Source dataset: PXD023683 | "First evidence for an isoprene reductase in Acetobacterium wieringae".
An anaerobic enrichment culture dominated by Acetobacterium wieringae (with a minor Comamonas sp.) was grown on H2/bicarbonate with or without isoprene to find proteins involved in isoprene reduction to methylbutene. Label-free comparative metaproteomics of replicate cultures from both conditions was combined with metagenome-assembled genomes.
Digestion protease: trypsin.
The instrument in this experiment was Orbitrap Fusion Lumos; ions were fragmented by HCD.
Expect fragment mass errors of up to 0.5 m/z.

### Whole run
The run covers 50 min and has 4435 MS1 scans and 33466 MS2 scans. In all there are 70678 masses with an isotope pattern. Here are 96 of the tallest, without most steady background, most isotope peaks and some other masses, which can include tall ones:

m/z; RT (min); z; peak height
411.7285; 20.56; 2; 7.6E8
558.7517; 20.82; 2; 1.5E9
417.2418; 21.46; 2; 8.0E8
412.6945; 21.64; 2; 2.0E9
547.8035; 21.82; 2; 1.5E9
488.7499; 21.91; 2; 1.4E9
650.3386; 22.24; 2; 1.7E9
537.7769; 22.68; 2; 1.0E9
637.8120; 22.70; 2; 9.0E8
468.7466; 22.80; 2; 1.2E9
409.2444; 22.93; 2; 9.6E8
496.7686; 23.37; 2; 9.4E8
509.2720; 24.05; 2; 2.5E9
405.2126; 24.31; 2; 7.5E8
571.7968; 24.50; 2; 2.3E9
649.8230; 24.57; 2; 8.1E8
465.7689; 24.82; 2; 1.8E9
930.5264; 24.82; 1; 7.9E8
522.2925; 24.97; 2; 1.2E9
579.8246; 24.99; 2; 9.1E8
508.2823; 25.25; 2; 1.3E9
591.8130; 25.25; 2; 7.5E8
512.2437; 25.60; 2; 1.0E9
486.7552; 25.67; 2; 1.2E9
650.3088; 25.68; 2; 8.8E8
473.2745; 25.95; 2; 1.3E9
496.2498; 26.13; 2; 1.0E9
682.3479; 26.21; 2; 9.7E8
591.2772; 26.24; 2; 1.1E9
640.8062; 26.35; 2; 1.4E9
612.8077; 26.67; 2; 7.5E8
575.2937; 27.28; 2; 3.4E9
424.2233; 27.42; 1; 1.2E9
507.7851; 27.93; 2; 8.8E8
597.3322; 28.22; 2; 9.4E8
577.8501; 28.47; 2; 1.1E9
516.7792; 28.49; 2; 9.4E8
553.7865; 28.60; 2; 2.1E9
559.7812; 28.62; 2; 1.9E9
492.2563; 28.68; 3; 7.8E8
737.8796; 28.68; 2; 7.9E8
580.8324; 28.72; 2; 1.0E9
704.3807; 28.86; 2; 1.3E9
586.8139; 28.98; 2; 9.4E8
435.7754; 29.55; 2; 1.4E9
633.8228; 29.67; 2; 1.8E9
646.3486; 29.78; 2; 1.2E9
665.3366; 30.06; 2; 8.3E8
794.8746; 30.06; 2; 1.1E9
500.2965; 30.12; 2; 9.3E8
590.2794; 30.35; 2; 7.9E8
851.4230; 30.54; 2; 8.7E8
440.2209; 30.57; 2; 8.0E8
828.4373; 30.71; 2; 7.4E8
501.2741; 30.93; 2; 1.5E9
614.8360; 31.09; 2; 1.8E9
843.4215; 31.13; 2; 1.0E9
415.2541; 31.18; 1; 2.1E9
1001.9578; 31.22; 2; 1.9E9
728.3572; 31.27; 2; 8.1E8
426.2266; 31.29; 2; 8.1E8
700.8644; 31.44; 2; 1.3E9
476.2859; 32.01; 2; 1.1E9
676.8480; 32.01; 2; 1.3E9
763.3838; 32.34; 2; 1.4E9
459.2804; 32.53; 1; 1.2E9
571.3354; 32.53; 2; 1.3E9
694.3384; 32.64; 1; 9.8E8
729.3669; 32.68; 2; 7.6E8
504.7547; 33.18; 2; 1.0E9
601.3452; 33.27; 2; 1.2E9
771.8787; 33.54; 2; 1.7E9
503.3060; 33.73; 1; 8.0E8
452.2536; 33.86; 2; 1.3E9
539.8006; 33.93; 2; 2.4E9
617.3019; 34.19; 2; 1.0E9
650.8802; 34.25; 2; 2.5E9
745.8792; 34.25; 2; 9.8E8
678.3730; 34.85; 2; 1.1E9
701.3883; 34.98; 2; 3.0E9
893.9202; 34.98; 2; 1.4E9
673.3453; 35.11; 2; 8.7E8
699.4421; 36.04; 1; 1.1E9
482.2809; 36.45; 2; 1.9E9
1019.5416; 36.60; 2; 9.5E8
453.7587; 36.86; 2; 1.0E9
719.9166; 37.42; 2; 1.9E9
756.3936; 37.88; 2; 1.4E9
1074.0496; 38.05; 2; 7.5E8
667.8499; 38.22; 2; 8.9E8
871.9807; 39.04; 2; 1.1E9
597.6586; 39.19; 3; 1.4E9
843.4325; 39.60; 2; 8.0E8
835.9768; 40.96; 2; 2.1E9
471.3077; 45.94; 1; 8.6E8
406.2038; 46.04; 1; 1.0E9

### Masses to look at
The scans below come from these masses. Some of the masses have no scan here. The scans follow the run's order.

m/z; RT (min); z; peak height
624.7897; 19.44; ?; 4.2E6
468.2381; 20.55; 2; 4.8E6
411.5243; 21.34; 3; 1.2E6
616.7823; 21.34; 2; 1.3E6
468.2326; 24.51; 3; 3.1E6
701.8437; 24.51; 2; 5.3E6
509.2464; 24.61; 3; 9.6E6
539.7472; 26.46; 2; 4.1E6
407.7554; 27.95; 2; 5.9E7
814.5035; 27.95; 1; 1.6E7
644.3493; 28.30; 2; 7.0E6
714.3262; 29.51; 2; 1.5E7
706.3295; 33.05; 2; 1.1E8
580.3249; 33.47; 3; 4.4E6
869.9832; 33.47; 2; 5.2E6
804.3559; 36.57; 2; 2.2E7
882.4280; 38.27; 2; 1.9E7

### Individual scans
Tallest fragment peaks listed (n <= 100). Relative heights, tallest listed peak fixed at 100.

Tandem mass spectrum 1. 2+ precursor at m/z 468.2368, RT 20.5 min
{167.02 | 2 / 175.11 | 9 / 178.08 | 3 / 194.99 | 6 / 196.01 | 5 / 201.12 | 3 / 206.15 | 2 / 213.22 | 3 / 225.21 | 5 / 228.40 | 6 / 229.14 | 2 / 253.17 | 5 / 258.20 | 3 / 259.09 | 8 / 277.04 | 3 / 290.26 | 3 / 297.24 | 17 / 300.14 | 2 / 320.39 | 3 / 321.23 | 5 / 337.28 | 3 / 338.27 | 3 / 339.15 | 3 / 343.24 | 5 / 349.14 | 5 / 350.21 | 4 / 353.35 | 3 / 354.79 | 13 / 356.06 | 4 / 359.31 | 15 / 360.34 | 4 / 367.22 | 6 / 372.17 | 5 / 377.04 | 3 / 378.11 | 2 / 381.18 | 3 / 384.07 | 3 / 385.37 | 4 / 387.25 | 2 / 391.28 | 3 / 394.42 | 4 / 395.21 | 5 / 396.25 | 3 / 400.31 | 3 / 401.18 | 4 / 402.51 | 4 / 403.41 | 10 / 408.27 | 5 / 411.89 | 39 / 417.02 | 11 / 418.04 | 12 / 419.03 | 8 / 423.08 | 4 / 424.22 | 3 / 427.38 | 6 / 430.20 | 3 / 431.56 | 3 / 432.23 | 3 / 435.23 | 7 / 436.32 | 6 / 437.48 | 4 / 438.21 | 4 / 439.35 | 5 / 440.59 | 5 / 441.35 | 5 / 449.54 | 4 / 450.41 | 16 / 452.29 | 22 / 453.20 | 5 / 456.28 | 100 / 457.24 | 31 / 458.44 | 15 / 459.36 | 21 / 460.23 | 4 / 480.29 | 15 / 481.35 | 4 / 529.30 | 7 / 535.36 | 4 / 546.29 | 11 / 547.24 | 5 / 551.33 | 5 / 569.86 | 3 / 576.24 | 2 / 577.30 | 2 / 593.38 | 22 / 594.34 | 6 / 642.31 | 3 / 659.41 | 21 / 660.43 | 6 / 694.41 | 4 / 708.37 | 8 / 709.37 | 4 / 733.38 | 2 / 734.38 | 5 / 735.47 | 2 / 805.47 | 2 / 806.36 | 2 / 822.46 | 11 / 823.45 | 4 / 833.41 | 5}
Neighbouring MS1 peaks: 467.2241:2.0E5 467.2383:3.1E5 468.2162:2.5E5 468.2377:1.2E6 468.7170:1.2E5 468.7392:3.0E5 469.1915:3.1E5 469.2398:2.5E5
Candidates, best first:
  INDHPPSR | 0.90
Annotated peaks: y1 175.11 | y5(2+) 297.24 | b3 343.24 | y6(2+) 354.79 | y3 359.31 | y3 iso1 360.34 | y7(2+) 411.89 | a4 452.29 | y4 456.28 | y4 iso1 457.24 | p-H2O(2+) 459.36 | b4 480.29 | b4 iso1 481.35 | b5 577.30 | y5 593.38 | y5 iso1 594.34 | y6 708.37 | y6 iso1 709.37 | y7 822.46 | y7 iso1 823.45

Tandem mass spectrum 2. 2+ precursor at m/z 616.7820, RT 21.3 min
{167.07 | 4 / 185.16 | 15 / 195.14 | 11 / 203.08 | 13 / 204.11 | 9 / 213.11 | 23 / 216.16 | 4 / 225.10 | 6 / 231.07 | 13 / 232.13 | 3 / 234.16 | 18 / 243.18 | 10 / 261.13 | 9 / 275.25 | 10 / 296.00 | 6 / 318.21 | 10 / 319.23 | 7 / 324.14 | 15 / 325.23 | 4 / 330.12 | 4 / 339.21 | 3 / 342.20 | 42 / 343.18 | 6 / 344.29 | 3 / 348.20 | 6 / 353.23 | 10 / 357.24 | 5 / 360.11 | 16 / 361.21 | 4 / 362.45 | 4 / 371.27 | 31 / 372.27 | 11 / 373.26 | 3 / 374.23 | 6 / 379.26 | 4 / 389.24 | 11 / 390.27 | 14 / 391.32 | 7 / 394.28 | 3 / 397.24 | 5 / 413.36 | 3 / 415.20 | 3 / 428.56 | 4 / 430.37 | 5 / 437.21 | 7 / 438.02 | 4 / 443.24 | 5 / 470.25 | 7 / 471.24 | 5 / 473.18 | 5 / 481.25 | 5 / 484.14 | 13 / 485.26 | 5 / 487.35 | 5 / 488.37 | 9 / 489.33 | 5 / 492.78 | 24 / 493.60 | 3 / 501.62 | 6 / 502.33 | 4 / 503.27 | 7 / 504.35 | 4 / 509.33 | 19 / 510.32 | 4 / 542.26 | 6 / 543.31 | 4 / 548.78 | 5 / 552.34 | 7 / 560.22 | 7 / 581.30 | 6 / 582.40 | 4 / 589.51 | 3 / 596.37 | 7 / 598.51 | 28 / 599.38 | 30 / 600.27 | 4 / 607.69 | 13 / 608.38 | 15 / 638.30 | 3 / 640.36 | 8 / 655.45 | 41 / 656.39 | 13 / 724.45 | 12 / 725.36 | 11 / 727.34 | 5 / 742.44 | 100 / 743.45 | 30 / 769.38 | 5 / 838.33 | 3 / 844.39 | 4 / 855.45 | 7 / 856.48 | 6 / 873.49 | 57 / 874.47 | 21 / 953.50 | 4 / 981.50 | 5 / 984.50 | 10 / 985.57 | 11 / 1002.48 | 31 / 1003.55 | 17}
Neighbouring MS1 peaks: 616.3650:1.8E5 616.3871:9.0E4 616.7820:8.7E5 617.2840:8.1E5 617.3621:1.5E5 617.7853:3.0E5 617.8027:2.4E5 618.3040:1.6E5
Candidates, best first:
  ETEMSGNIHSK | 0.99
Annotated peaks: a2 203.08 | b2-H2O 213.11 | y2-H2O 216.16 | b2 231.07 | y2 234.16 | b3-H2O 342.20 | y3-H2O 353.23 | b3 360.11 | b3 iso1 361.21 | y3 371.27 | b4-H2O 473.18 | b5-H2O 560.22 | y5-NH3 581.30 | y5 598.51 | p-H2O(2+) 607.69 | y6 655.45 | y6 iso1 656.39 | y7-H2O 724.45 | y7 742.44 | y7 iso1 743.45 | b8-H2O 844.39 | y8-H2O 855.45 | y8 873.49 | y8 iso1 874.47 | b9-H2O 981.50 | y9-H2O 984.50 | y9 1002.48 | y9 iso1 1003.55

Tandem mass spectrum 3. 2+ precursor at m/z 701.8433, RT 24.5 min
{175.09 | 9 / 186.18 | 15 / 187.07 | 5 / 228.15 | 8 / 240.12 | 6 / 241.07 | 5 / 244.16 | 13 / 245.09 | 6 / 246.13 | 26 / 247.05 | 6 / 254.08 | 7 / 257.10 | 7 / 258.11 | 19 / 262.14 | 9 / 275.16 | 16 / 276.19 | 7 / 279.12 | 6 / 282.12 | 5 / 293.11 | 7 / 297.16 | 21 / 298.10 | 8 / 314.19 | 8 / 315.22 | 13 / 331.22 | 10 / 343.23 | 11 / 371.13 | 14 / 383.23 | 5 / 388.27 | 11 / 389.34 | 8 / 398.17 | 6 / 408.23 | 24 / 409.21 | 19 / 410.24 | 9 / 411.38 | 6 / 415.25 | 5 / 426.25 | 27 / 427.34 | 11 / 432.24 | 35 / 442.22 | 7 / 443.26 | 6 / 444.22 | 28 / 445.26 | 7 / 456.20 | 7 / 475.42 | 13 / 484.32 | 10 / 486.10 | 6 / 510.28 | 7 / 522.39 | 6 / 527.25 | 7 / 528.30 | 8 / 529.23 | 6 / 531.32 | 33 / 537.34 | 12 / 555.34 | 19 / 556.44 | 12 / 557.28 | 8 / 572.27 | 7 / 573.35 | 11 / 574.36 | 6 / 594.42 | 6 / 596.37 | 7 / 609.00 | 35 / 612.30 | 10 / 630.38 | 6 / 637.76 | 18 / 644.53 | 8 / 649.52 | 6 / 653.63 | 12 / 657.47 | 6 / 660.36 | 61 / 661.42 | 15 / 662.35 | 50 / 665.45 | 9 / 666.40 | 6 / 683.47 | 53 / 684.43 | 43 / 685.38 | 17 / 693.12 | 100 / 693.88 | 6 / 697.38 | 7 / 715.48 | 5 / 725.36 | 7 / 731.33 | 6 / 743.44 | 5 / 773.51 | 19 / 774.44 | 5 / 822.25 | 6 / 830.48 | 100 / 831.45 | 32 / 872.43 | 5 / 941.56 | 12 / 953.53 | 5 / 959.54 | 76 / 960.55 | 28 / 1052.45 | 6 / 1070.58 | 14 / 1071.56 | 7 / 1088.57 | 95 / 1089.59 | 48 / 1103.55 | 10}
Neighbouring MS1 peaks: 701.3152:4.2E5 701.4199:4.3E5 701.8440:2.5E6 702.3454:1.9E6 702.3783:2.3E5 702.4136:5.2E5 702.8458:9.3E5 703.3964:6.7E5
Candidates, best first:
  EGKEEGIEVGEAR | 0.99
Annotated peaks: y1 175.09 | b2 187.07 | y2-H2O 228.15 | y2 246.13 | b3-H2O 297.16 | b3 315.22 | y4-NH3 415.25 | b4-H2O 426.25 | b4-H2O iso1 427.34 | y4 432.24 | b4 444.22 | b4 iso1 445.26 | y5 531.32 | b5-H2O 555.34 | b5 573.35 | y11(2+) 609.00 | b6-H2O 612.30 | b6 630.38 | y6 660.36 | y6 iso1 661.42 | p-H2O(2+) 693.12 | b7-H2O 725.36 | b7 743.44 | y7 773.51 | y7 iso1 774.44 | y8 830.48 | y8 iso1 831.45 | b8 872.43 | b9-H2O 953.53 | y9 959.54 | y9 iso1 960.55 | y10-H2O 1070.58 | y10 1088.57 | y10 iso1 1089.59

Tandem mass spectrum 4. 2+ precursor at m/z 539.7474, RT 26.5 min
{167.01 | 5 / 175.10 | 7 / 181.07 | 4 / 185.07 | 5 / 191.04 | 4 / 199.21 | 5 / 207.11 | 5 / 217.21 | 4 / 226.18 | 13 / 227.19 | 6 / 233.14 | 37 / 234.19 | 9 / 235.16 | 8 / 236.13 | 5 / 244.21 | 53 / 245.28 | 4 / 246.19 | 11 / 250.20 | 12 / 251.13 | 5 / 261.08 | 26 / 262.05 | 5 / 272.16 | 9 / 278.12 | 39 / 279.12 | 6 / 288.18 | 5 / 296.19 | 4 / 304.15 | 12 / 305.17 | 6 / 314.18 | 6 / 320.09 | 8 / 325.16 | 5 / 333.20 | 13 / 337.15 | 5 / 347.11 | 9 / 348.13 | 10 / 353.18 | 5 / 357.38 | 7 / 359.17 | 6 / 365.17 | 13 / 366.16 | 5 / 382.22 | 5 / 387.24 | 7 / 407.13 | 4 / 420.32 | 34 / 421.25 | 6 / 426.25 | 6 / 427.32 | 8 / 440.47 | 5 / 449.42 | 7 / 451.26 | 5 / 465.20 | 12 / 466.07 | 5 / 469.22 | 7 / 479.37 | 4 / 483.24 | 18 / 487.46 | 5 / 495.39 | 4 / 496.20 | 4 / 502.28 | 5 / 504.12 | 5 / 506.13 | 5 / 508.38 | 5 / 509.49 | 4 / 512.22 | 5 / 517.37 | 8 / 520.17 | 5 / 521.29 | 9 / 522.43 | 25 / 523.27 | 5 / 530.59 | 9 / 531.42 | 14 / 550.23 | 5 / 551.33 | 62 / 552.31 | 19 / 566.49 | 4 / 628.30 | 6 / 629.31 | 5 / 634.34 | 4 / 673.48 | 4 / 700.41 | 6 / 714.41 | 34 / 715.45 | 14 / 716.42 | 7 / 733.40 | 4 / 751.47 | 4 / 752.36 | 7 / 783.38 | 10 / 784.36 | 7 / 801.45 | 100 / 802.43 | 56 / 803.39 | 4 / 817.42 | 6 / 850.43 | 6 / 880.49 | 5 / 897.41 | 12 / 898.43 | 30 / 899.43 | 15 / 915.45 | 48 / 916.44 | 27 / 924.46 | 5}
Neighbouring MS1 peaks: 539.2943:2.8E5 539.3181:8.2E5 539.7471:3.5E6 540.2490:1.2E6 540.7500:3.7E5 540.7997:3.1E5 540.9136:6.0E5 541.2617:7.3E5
Candidates, best first:
  YNSYMSSVK | 0.98
Annotated peaks: y2 246.19 | a2 250.20 | b2-NH3 261.08 | b2 278.12 | y3 333.20 | a3 337.15 | b3-H2O 347.11 | b3-NH3 348.13 | b3 365.17 | b3 iso1 366.16 | y4 420.32 | y4 iso1 421.25 | p-H2O(2+) 530.59 | y5 551.33 | y5 iso1 552.31 | y6 714.41 | y6 iso1 715.45 | y7-H2O 783.38 | y7 801.45 | y7 iso1 802.43 | y8-H2O 897.41 | y8-NH3 898.43 | y8-NH3 iso1 899.43 | y8 915.45 | y8 iso1 916.44

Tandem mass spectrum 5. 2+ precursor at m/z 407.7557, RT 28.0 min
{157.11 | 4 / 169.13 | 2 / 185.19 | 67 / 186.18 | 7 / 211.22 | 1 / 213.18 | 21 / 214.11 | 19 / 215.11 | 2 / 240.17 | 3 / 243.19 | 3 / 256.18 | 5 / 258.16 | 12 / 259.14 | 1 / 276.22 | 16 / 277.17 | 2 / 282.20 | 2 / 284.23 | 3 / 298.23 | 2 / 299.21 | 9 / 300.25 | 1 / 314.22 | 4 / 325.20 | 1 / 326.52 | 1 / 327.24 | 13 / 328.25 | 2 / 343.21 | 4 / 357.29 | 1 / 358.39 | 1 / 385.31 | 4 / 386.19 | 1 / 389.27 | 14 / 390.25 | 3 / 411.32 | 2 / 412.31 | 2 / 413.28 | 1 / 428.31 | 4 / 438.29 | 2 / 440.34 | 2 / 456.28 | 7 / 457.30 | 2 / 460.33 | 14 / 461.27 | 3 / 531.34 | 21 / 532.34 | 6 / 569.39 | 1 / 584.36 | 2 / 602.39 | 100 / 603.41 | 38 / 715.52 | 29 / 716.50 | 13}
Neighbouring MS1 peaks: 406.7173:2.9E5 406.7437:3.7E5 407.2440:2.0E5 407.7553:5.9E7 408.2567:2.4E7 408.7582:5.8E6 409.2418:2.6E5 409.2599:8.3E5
Candidates, best first:
  VLAAALEK | 0.99
Annotated peaks: a2 185.19 | b2 213.18 | a3 256.18 | y2-H2O 258.16 | y2 276.22 | b3 284.23 | a4 327.24 | y3 389.27 | y3 iso1 390.25 | y4 460.33 | y4 iso1 461.27 | y5 531.34 | y5 iso1 532.34 | y6 602.39 | y6 iso1 603.41 | y7 715.52 | y7 iso1 716.50

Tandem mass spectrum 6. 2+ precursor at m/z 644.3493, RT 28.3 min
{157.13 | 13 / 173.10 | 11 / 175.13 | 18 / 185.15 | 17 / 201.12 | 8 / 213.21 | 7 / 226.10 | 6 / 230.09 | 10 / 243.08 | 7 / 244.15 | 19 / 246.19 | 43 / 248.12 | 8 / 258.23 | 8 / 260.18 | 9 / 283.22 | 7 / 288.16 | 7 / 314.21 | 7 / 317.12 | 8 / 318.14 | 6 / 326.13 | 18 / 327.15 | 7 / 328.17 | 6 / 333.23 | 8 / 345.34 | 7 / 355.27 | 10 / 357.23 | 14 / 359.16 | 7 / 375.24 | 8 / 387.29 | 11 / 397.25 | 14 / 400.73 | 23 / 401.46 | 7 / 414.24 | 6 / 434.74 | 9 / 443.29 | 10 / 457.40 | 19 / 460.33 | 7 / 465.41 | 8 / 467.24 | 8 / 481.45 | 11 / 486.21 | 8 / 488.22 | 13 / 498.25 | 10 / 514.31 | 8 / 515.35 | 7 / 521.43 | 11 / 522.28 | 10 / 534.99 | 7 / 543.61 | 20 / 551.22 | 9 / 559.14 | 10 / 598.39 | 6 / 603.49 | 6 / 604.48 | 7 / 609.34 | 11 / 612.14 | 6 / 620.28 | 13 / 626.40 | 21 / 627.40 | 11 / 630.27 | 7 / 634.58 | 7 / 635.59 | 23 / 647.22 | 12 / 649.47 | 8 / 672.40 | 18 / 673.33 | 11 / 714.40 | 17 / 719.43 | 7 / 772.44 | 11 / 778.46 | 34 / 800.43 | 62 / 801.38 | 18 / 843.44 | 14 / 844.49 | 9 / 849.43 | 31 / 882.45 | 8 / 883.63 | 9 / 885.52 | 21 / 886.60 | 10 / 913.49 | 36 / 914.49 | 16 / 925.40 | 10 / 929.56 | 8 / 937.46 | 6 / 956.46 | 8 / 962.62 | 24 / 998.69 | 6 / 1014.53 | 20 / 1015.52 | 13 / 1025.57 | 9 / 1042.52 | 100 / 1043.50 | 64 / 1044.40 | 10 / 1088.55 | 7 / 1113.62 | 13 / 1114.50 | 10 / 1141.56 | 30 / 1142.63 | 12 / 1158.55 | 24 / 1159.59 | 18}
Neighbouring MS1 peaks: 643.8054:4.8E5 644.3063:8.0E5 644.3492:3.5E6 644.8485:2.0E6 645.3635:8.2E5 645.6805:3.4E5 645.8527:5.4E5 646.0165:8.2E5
Candidates, best first:
  SDREALQLEVK | 0.90
Annotated peaks: a2 175.13 | b2-H2O 185.15 | y2 246.19 | y3-H2O 357.23 | b3 359.16 | y3 375.24 | y7(2+) or b7(2+) 400.73 | a4 460.33 | y8(2+) 465.41 | b4 488.22 | y5-H2O 598.39 | p-H2O(2+) 635.59 | b6 672.40 | a7 772.44 | y7 or b7 800.43 | a8 885.52 | b8 913.49 | b8 iso1 914.49 | y8 929.56 | a9 1014.53 | b9-NH3 1025.57 | b9 1042.52 | b9 iso1 1043.50 | a10 1113.62 | b10 1141.56 | b10 iso1 1142.63

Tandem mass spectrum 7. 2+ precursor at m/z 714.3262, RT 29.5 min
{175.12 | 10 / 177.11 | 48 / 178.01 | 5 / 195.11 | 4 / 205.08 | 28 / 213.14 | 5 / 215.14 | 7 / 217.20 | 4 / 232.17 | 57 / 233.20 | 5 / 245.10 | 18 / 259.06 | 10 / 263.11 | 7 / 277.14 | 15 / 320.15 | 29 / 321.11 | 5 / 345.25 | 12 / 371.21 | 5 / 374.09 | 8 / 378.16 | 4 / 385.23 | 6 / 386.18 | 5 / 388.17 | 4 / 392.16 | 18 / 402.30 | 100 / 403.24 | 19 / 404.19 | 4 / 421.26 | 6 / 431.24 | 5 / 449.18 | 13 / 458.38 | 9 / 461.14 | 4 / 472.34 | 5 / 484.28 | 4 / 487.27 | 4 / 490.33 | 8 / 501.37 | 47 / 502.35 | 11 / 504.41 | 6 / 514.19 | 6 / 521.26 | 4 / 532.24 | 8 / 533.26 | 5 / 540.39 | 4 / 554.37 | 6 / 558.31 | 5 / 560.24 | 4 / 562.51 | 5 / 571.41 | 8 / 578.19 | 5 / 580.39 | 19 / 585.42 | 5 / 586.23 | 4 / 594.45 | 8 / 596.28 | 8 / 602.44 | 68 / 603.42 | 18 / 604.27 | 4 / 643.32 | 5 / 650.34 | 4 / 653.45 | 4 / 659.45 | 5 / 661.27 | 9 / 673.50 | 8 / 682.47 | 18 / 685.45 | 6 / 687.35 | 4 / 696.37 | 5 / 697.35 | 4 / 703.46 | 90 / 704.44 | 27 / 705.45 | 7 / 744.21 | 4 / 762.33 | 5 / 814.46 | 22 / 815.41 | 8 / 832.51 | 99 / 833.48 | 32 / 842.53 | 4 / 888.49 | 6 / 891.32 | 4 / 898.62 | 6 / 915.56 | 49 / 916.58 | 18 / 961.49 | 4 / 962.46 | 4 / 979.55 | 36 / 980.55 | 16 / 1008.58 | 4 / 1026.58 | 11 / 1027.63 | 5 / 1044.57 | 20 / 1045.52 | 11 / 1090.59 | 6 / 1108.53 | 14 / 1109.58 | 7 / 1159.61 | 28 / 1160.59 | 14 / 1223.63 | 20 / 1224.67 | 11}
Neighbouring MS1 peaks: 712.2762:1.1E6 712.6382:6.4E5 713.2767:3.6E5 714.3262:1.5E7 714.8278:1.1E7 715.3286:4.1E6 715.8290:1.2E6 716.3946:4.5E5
Candidates, best first:
  GFDEM[Oxidation]ETTVGIGR | 0.99
Annotated peaks: y1 175.12 | a2 177.11 | b2 205.08 | y2-NH3 215.14 | y2 232.17 | b3 320.15 | y3 345.25 | y4-NH3 385.23 | y4 402.30 | y4 iso1 403.24 | a4 421.26 | b4-H2O 431.24 | b4 449.18 | y9(2+) 490.33 | y5 501.37 | y5 iso1 502.35 | b5-H2O 578.19 | y6-NH3 585.42 | b5 596.28 | y6 602.44 | y6 iso1 603.42 | y7-H2O 685.45 | y7 703.46 | y7 iso1 704.44 | y8-H2O 814.46 | y8 832.51 | y8 iso1 833.48 | y9-H2O 961.49 | y9 979.55 | y9 iso1 980.55 | b9 1026.58 | b9 iso1 1027.63 | y10-H2O 1090.59 | y10 1108.53 | y10 iso1 1109.58 | y11 1223.63 | y11 iso1 1224.67

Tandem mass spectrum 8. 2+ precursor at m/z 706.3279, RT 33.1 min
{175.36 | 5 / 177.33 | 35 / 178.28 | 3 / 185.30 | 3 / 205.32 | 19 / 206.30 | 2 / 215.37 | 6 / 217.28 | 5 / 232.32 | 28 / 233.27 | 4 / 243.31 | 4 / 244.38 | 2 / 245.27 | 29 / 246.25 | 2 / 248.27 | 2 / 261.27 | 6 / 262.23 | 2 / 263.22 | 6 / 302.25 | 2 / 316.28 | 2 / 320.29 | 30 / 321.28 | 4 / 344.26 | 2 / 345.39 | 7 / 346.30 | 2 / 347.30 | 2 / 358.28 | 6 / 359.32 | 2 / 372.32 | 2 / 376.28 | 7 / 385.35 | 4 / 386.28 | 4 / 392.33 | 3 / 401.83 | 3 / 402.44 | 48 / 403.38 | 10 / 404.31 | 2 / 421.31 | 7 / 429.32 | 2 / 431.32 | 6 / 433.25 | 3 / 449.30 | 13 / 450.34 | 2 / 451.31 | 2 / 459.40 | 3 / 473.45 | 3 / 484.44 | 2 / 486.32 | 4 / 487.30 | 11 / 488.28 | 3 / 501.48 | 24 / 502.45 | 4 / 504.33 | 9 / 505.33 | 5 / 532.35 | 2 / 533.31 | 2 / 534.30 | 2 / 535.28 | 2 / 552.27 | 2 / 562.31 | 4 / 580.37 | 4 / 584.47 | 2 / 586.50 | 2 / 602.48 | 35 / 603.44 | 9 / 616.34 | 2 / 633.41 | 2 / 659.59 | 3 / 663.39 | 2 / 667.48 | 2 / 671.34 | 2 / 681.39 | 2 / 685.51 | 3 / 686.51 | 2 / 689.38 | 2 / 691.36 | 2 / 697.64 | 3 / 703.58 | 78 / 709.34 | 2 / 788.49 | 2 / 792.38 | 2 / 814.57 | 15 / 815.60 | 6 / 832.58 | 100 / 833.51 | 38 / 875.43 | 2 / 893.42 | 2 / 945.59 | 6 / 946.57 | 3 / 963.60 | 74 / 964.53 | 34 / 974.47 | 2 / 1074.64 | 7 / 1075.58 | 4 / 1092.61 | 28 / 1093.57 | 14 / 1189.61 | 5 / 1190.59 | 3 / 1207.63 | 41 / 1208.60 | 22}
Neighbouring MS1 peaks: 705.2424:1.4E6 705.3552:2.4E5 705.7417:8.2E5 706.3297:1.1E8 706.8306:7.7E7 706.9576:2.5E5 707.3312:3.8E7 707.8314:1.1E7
Against scan 7, this peptide measures about 16.00 Da lighter. Shared peaks include scan 7's y1, y2, y3, y4, y5, y6, y7 and y8. Shifted by that mass: scan 7's b5 to 580.37, y9 to 963.60, y10 to 1092.61, y11 to 1207.63.
Candidates, best first:
  GFDEMETTVGIGR | 0.99
Annotated peaks: y1 175.36 | a2 177.33 | b2 205.32 | y2 232.32 | b3-H2O 302.25 | b3 320.29 | y3 345.39 | y4-NH3 385.35 | y4 402.44 | y4 iso1 403.38 | a4 421.31 | b4-H2O 431.32 | b4 449.30 | b4 iso1 450.34 | y5 501.48 | y5 iso1 502.45 | a5 552.27 | b5-H2O 562.31 | b5 580.37 | y6 602.48 | y6 iso1 603.44 | y7-H2O 685.51 | b6-H2O 691.36 | y7 703.58 | b6 709.34 | y8-H2O 814.57 | y8 832.58 | y8 iso1 833.51 | y9-H2O 945.59 | y9 963.60 | y9 iso1 964.53 | y10-H2O 1074.64 | y10 1092.61 | y10 iso1 1093.57 | y11-H2O 1189.61 | y11 1207.63 | y11 iso1 1208.60

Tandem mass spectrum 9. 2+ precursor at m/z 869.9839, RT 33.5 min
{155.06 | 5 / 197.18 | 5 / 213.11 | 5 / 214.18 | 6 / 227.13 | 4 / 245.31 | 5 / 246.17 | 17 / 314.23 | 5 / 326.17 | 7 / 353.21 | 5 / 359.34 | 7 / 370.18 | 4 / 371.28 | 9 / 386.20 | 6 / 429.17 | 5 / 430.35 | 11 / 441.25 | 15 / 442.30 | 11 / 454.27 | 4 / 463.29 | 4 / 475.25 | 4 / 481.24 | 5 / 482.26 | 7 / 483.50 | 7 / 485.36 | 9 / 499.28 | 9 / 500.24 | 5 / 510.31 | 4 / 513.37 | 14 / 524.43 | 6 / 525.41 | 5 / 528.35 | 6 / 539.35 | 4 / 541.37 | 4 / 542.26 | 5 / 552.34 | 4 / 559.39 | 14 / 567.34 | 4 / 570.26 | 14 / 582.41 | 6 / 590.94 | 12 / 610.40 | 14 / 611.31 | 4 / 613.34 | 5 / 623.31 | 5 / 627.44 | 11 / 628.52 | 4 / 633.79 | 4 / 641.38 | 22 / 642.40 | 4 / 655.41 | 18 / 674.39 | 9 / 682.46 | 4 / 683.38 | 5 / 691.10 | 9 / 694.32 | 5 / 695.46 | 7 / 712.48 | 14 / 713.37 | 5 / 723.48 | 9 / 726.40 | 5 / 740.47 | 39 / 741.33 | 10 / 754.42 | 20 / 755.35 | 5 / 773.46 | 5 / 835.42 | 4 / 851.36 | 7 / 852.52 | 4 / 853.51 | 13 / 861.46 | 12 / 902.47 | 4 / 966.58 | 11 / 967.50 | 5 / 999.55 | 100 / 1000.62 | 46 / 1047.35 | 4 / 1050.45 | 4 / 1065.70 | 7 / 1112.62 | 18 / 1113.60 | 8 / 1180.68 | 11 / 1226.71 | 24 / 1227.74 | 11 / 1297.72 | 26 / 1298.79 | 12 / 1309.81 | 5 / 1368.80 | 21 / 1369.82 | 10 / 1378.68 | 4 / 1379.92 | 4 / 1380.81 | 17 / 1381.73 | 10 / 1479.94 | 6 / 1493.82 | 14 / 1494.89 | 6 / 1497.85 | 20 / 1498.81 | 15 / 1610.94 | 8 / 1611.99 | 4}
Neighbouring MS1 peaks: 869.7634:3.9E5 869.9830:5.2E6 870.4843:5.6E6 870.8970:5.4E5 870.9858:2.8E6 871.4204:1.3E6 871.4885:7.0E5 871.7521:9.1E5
Candidates, best first:
  KIEAANLPEVDEALVK | 0.99
Annotated peaks: a2 214.18 | y2 246.17 | b3-H2O 353.21 | y3 359.34 | b3 371.28 | y4 430.35 | b4 442.30 | a5 485.36 | b5 513.37 | y5-H2O 541.37 | y5-NH3 542.26 | y5 559.39 | b11(2+) 590.94 | b6-NH3 610.40 | b6-NH3 iso1 611.31 | b6 627.44 | b6 iso1 628.52 | b12(2+) 655.41 | y6 674.39 | b13(2+) 691.10 | a7 712.48 | b7-NH3 723.48 | b7 740.47 | b7 iso1 741.33 | y7 773.46 | y8 902.47 | b9 966.58 | b9 iso1 967.50 | y9 999.55 | y9 iso1 1000.62 | b10 1065.70 | y10 1112.62 | y10 iso1 1113.60 | b11 1180.68 | y11 1226.71 | y11 iso1 1227.74 | y12 1297.72 | y12 iso1 1298.79 | b12 1309.81 | y13 1368.80 | y13 iso1 1369.82 | b13 1380.81 | b13 iso1 1381.73 | b14 1493.82 | b14 iso1 1494.89 | y14 1497.85 | y14 iso1 1498.81 | y15 1610.94 | y15 iso1 1611.99

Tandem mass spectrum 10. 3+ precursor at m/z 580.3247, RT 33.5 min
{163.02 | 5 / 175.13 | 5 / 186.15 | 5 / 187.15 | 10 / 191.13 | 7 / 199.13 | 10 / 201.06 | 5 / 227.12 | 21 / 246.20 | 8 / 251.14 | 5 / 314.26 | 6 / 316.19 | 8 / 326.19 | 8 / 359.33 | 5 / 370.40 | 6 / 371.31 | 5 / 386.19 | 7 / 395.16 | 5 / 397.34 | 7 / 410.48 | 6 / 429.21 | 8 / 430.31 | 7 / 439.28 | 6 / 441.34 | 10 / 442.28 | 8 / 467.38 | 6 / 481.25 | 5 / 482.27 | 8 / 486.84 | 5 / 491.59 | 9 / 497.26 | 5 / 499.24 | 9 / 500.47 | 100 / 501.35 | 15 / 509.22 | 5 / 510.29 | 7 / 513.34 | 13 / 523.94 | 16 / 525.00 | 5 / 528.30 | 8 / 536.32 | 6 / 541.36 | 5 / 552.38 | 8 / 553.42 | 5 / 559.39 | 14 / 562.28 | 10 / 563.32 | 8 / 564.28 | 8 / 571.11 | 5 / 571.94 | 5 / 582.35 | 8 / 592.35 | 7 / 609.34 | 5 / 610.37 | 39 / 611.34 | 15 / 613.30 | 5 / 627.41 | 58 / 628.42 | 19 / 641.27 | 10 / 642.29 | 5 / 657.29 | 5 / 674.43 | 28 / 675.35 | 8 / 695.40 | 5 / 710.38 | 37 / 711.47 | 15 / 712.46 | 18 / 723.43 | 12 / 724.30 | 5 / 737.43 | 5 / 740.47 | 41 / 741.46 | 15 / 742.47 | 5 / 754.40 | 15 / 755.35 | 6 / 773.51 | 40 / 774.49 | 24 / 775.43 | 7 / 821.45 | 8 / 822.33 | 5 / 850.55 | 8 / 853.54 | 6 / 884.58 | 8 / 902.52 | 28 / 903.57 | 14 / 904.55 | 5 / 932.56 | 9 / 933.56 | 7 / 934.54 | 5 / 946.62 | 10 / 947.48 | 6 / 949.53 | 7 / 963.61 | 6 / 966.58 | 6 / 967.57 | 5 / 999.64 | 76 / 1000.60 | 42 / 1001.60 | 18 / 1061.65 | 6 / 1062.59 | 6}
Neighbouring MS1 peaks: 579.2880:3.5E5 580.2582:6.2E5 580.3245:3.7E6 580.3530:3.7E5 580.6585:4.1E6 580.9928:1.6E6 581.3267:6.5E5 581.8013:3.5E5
Same neutral mass as scan 9, at another charge and at about the same time. The peaks in common include scan 9's b9, y2, y3, y5, y6, y7, y8 and y9.
Candidates, best first:
  KIEAANLPEVDEALVK | 0.99
Annotated peaks: y2 246.20 | y3 359.33 | y9(2+) 500.47 | b5 513.34 | y5-H2O 541.36 | y5 559.39 | b6-H2O 609.34 | b6-NH3 610.37 | b6-NH3 iso1 611.34 | b6 627.41 | b6 iso1 628.42 | y6 674.43 | y6 iso1 675.35 | a7 712.46 | b7-NH3 723.43 | b7-NH3 iso1 724.30 | b7 740.47 | b7 iso1 741.46 | y7 773.51 | y7 iso1 774.49 | y8 902.52 | y8 iso1 903.57 | b9 966.58 | b9 iso1 967.57 | y9 999.64 | y9 iso1 1000.60

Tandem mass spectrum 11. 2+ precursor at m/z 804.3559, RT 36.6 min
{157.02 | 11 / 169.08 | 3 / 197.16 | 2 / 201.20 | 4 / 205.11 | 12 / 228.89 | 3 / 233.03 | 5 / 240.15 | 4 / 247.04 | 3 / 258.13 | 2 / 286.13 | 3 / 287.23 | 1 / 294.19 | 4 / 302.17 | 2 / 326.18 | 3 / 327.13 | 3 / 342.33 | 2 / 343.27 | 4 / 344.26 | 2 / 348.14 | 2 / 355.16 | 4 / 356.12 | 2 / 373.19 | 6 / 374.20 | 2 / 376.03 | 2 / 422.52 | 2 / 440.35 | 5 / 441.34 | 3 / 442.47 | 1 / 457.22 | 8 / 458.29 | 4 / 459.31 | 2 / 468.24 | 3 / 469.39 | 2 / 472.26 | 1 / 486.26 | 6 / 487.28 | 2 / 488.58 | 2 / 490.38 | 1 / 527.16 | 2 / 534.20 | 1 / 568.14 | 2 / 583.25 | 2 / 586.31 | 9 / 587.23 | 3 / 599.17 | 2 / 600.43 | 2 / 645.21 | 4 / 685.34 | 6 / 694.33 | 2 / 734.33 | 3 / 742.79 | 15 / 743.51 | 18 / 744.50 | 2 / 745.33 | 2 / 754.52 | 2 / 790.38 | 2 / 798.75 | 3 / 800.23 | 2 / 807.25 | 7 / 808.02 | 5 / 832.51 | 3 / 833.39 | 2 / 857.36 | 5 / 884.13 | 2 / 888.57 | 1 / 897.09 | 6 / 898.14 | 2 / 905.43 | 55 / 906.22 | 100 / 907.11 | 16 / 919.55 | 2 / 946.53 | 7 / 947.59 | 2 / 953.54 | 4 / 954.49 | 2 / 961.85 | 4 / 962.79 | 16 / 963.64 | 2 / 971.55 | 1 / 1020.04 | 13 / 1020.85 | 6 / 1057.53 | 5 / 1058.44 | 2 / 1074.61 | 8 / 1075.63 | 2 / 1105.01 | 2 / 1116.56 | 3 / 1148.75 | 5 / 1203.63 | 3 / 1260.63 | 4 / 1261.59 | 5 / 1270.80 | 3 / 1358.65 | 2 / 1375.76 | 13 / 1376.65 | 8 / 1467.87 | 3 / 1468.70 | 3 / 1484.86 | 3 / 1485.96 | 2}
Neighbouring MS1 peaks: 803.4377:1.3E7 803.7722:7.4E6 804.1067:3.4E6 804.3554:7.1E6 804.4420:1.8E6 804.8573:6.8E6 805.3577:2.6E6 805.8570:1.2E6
Candidates, best first:
  TMDGEQNFVEYFK | 0.99
Annotated peaks: a2 205.11 | b2 233.03 | y2 294.19 | b3 348.14 | y3 457.22 | y4 586.31 | y4 iso1 587.23 | b6-NH3 645.21 | y5 685.34 | y6 832.51 | y6 iso1 833.39 | b8-H2O 905.43 | b8-NH3 906.22 | b8-NH3 iso1 907.11 | y7 946.53 | y7 iso1 947.59 | y8-NH3 1057.53 | y8-NH3 iso1 1058.44 | y8 1074.61 | y8 iso1 1075.63 | y9 1203.63 | y10 1260.63 | y11-NH3 1358.65 | y11 1375.76 | y11 iso1 1376.65

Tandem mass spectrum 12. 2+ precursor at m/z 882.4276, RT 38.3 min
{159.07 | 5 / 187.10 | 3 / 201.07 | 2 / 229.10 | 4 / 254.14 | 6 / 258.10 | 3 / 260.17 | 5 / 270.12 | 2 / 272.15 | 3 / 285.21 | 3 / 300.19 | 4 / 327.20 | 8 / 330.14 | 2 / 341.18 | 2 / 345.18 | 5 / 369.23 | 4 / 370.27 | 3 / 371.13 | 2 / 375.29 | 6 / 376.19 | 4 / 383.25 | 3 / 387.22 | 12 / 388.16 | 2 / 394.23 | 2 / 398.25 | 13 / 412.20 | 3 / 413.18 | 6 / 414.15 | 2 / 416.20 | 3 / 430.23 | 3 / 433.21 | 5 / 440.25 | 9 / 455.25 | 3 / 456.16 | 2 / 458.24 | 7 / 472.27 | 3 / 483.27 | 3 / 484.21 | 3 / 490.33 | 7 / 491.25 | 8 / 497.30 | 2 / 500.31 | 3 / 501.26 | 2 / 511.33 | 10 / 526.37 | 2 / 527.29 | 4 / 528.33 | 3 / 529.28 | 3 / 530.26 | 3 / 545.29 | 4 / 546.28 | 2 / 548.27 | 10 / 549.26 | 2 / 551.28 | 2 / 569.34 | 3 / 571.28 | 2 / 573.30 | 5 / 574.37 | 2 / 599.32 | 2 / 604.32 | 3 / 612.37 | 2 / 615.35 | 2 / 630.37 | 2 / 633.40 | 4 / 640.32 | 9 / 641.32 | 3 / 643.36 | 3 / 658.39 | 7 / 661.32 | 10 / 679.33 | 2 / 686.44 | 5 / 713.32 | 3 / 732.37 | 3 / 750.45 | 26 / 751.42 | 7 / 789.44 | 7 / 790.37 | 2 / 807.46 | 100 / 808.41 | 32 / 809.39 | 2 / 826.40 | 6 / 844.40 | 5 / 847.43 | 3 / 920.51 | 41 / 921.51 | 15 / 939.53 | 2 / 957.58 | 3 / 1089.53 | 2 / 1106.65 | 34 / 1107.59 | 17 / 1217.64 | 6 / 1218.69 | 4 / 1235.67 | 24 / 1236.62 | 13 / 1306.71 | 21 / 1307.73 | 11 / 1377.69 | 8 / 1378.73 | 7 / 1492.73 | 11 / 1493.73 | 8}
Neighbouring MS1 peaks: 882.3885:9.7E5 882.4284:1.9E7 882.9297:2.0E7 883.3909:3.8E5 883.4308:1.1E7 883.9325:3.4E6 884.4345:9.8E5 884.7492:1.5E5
Candidates, best first:
  GTIDAAEWIGPYDDLK | 0.99
Annotated peaks: b3-H2O 254.14 | y2 260.17 | b3 272.15 | b4-H2O 369.23 | y3 375.29 | b4 387.22 | b4 iso1 388.16 | a5 430.23 | b5-H2O 440.25 | b5 458.24 | y4-H2O 472.27 | y4 490.33 | b6-H2O 511.33 | a7 630.37 | b7-H2O 640.32 | b7-H2O iso1 641.32 | b7 658.39 | y6-H2O 732.37 | y6 750.45 | y6 iso1 751.42 | y7-H2O 789.44 | y7 807.46 | y7 iso1 808.41 | b8-H2O 826.40 | b8 844.40 | y8 920.51 | y8 iso1 921.51 | b9-H2O 939.53 | b9 957.58 | y9-NH3 1089.53 | y9 1106.65 | y9 iso1 1107.59 | y10-H2O 1217.64 | y10 1235.67 | y10 iso1 1236.62 | y11 1306.71 | y11 iso1 1307.73 | y12 1377.69 | y12 iso1 1378.73 | y13 1492.73 | y13 iso1 1493.73

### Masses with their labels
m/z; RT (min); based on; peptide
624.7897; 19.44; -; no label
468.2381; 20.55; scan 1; INDHPPSR
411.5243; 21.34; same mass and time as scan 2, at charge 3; ETEMSGNIHSK
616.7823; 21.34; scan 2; ETEMSGNIHSK
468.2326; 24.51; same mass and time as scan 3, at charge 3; EGKEEGIEVGEAR
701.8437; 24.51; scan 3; EGKEEGIEVGEAR
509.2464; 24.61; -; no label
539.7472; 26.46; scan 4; YNSYMSSVK
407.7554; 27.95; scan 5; VLAAALEK
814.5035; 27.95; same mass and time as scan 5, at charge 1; VLAAALEK
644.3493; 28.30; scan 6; SDREALQLEVK
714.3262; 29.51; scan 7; GFDEM[Oxidation]ETTVGIGR
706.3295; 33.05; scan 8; GFDEMETTVGIGR
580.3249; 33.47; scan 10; KIEAANLPEVDEALVK
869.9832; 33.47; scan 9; KIEAANLPEVDEALVK
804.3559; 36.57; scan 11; TMDGEQNFVEYFK
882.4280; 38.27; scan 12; GTIDAAEWIGPYDDLK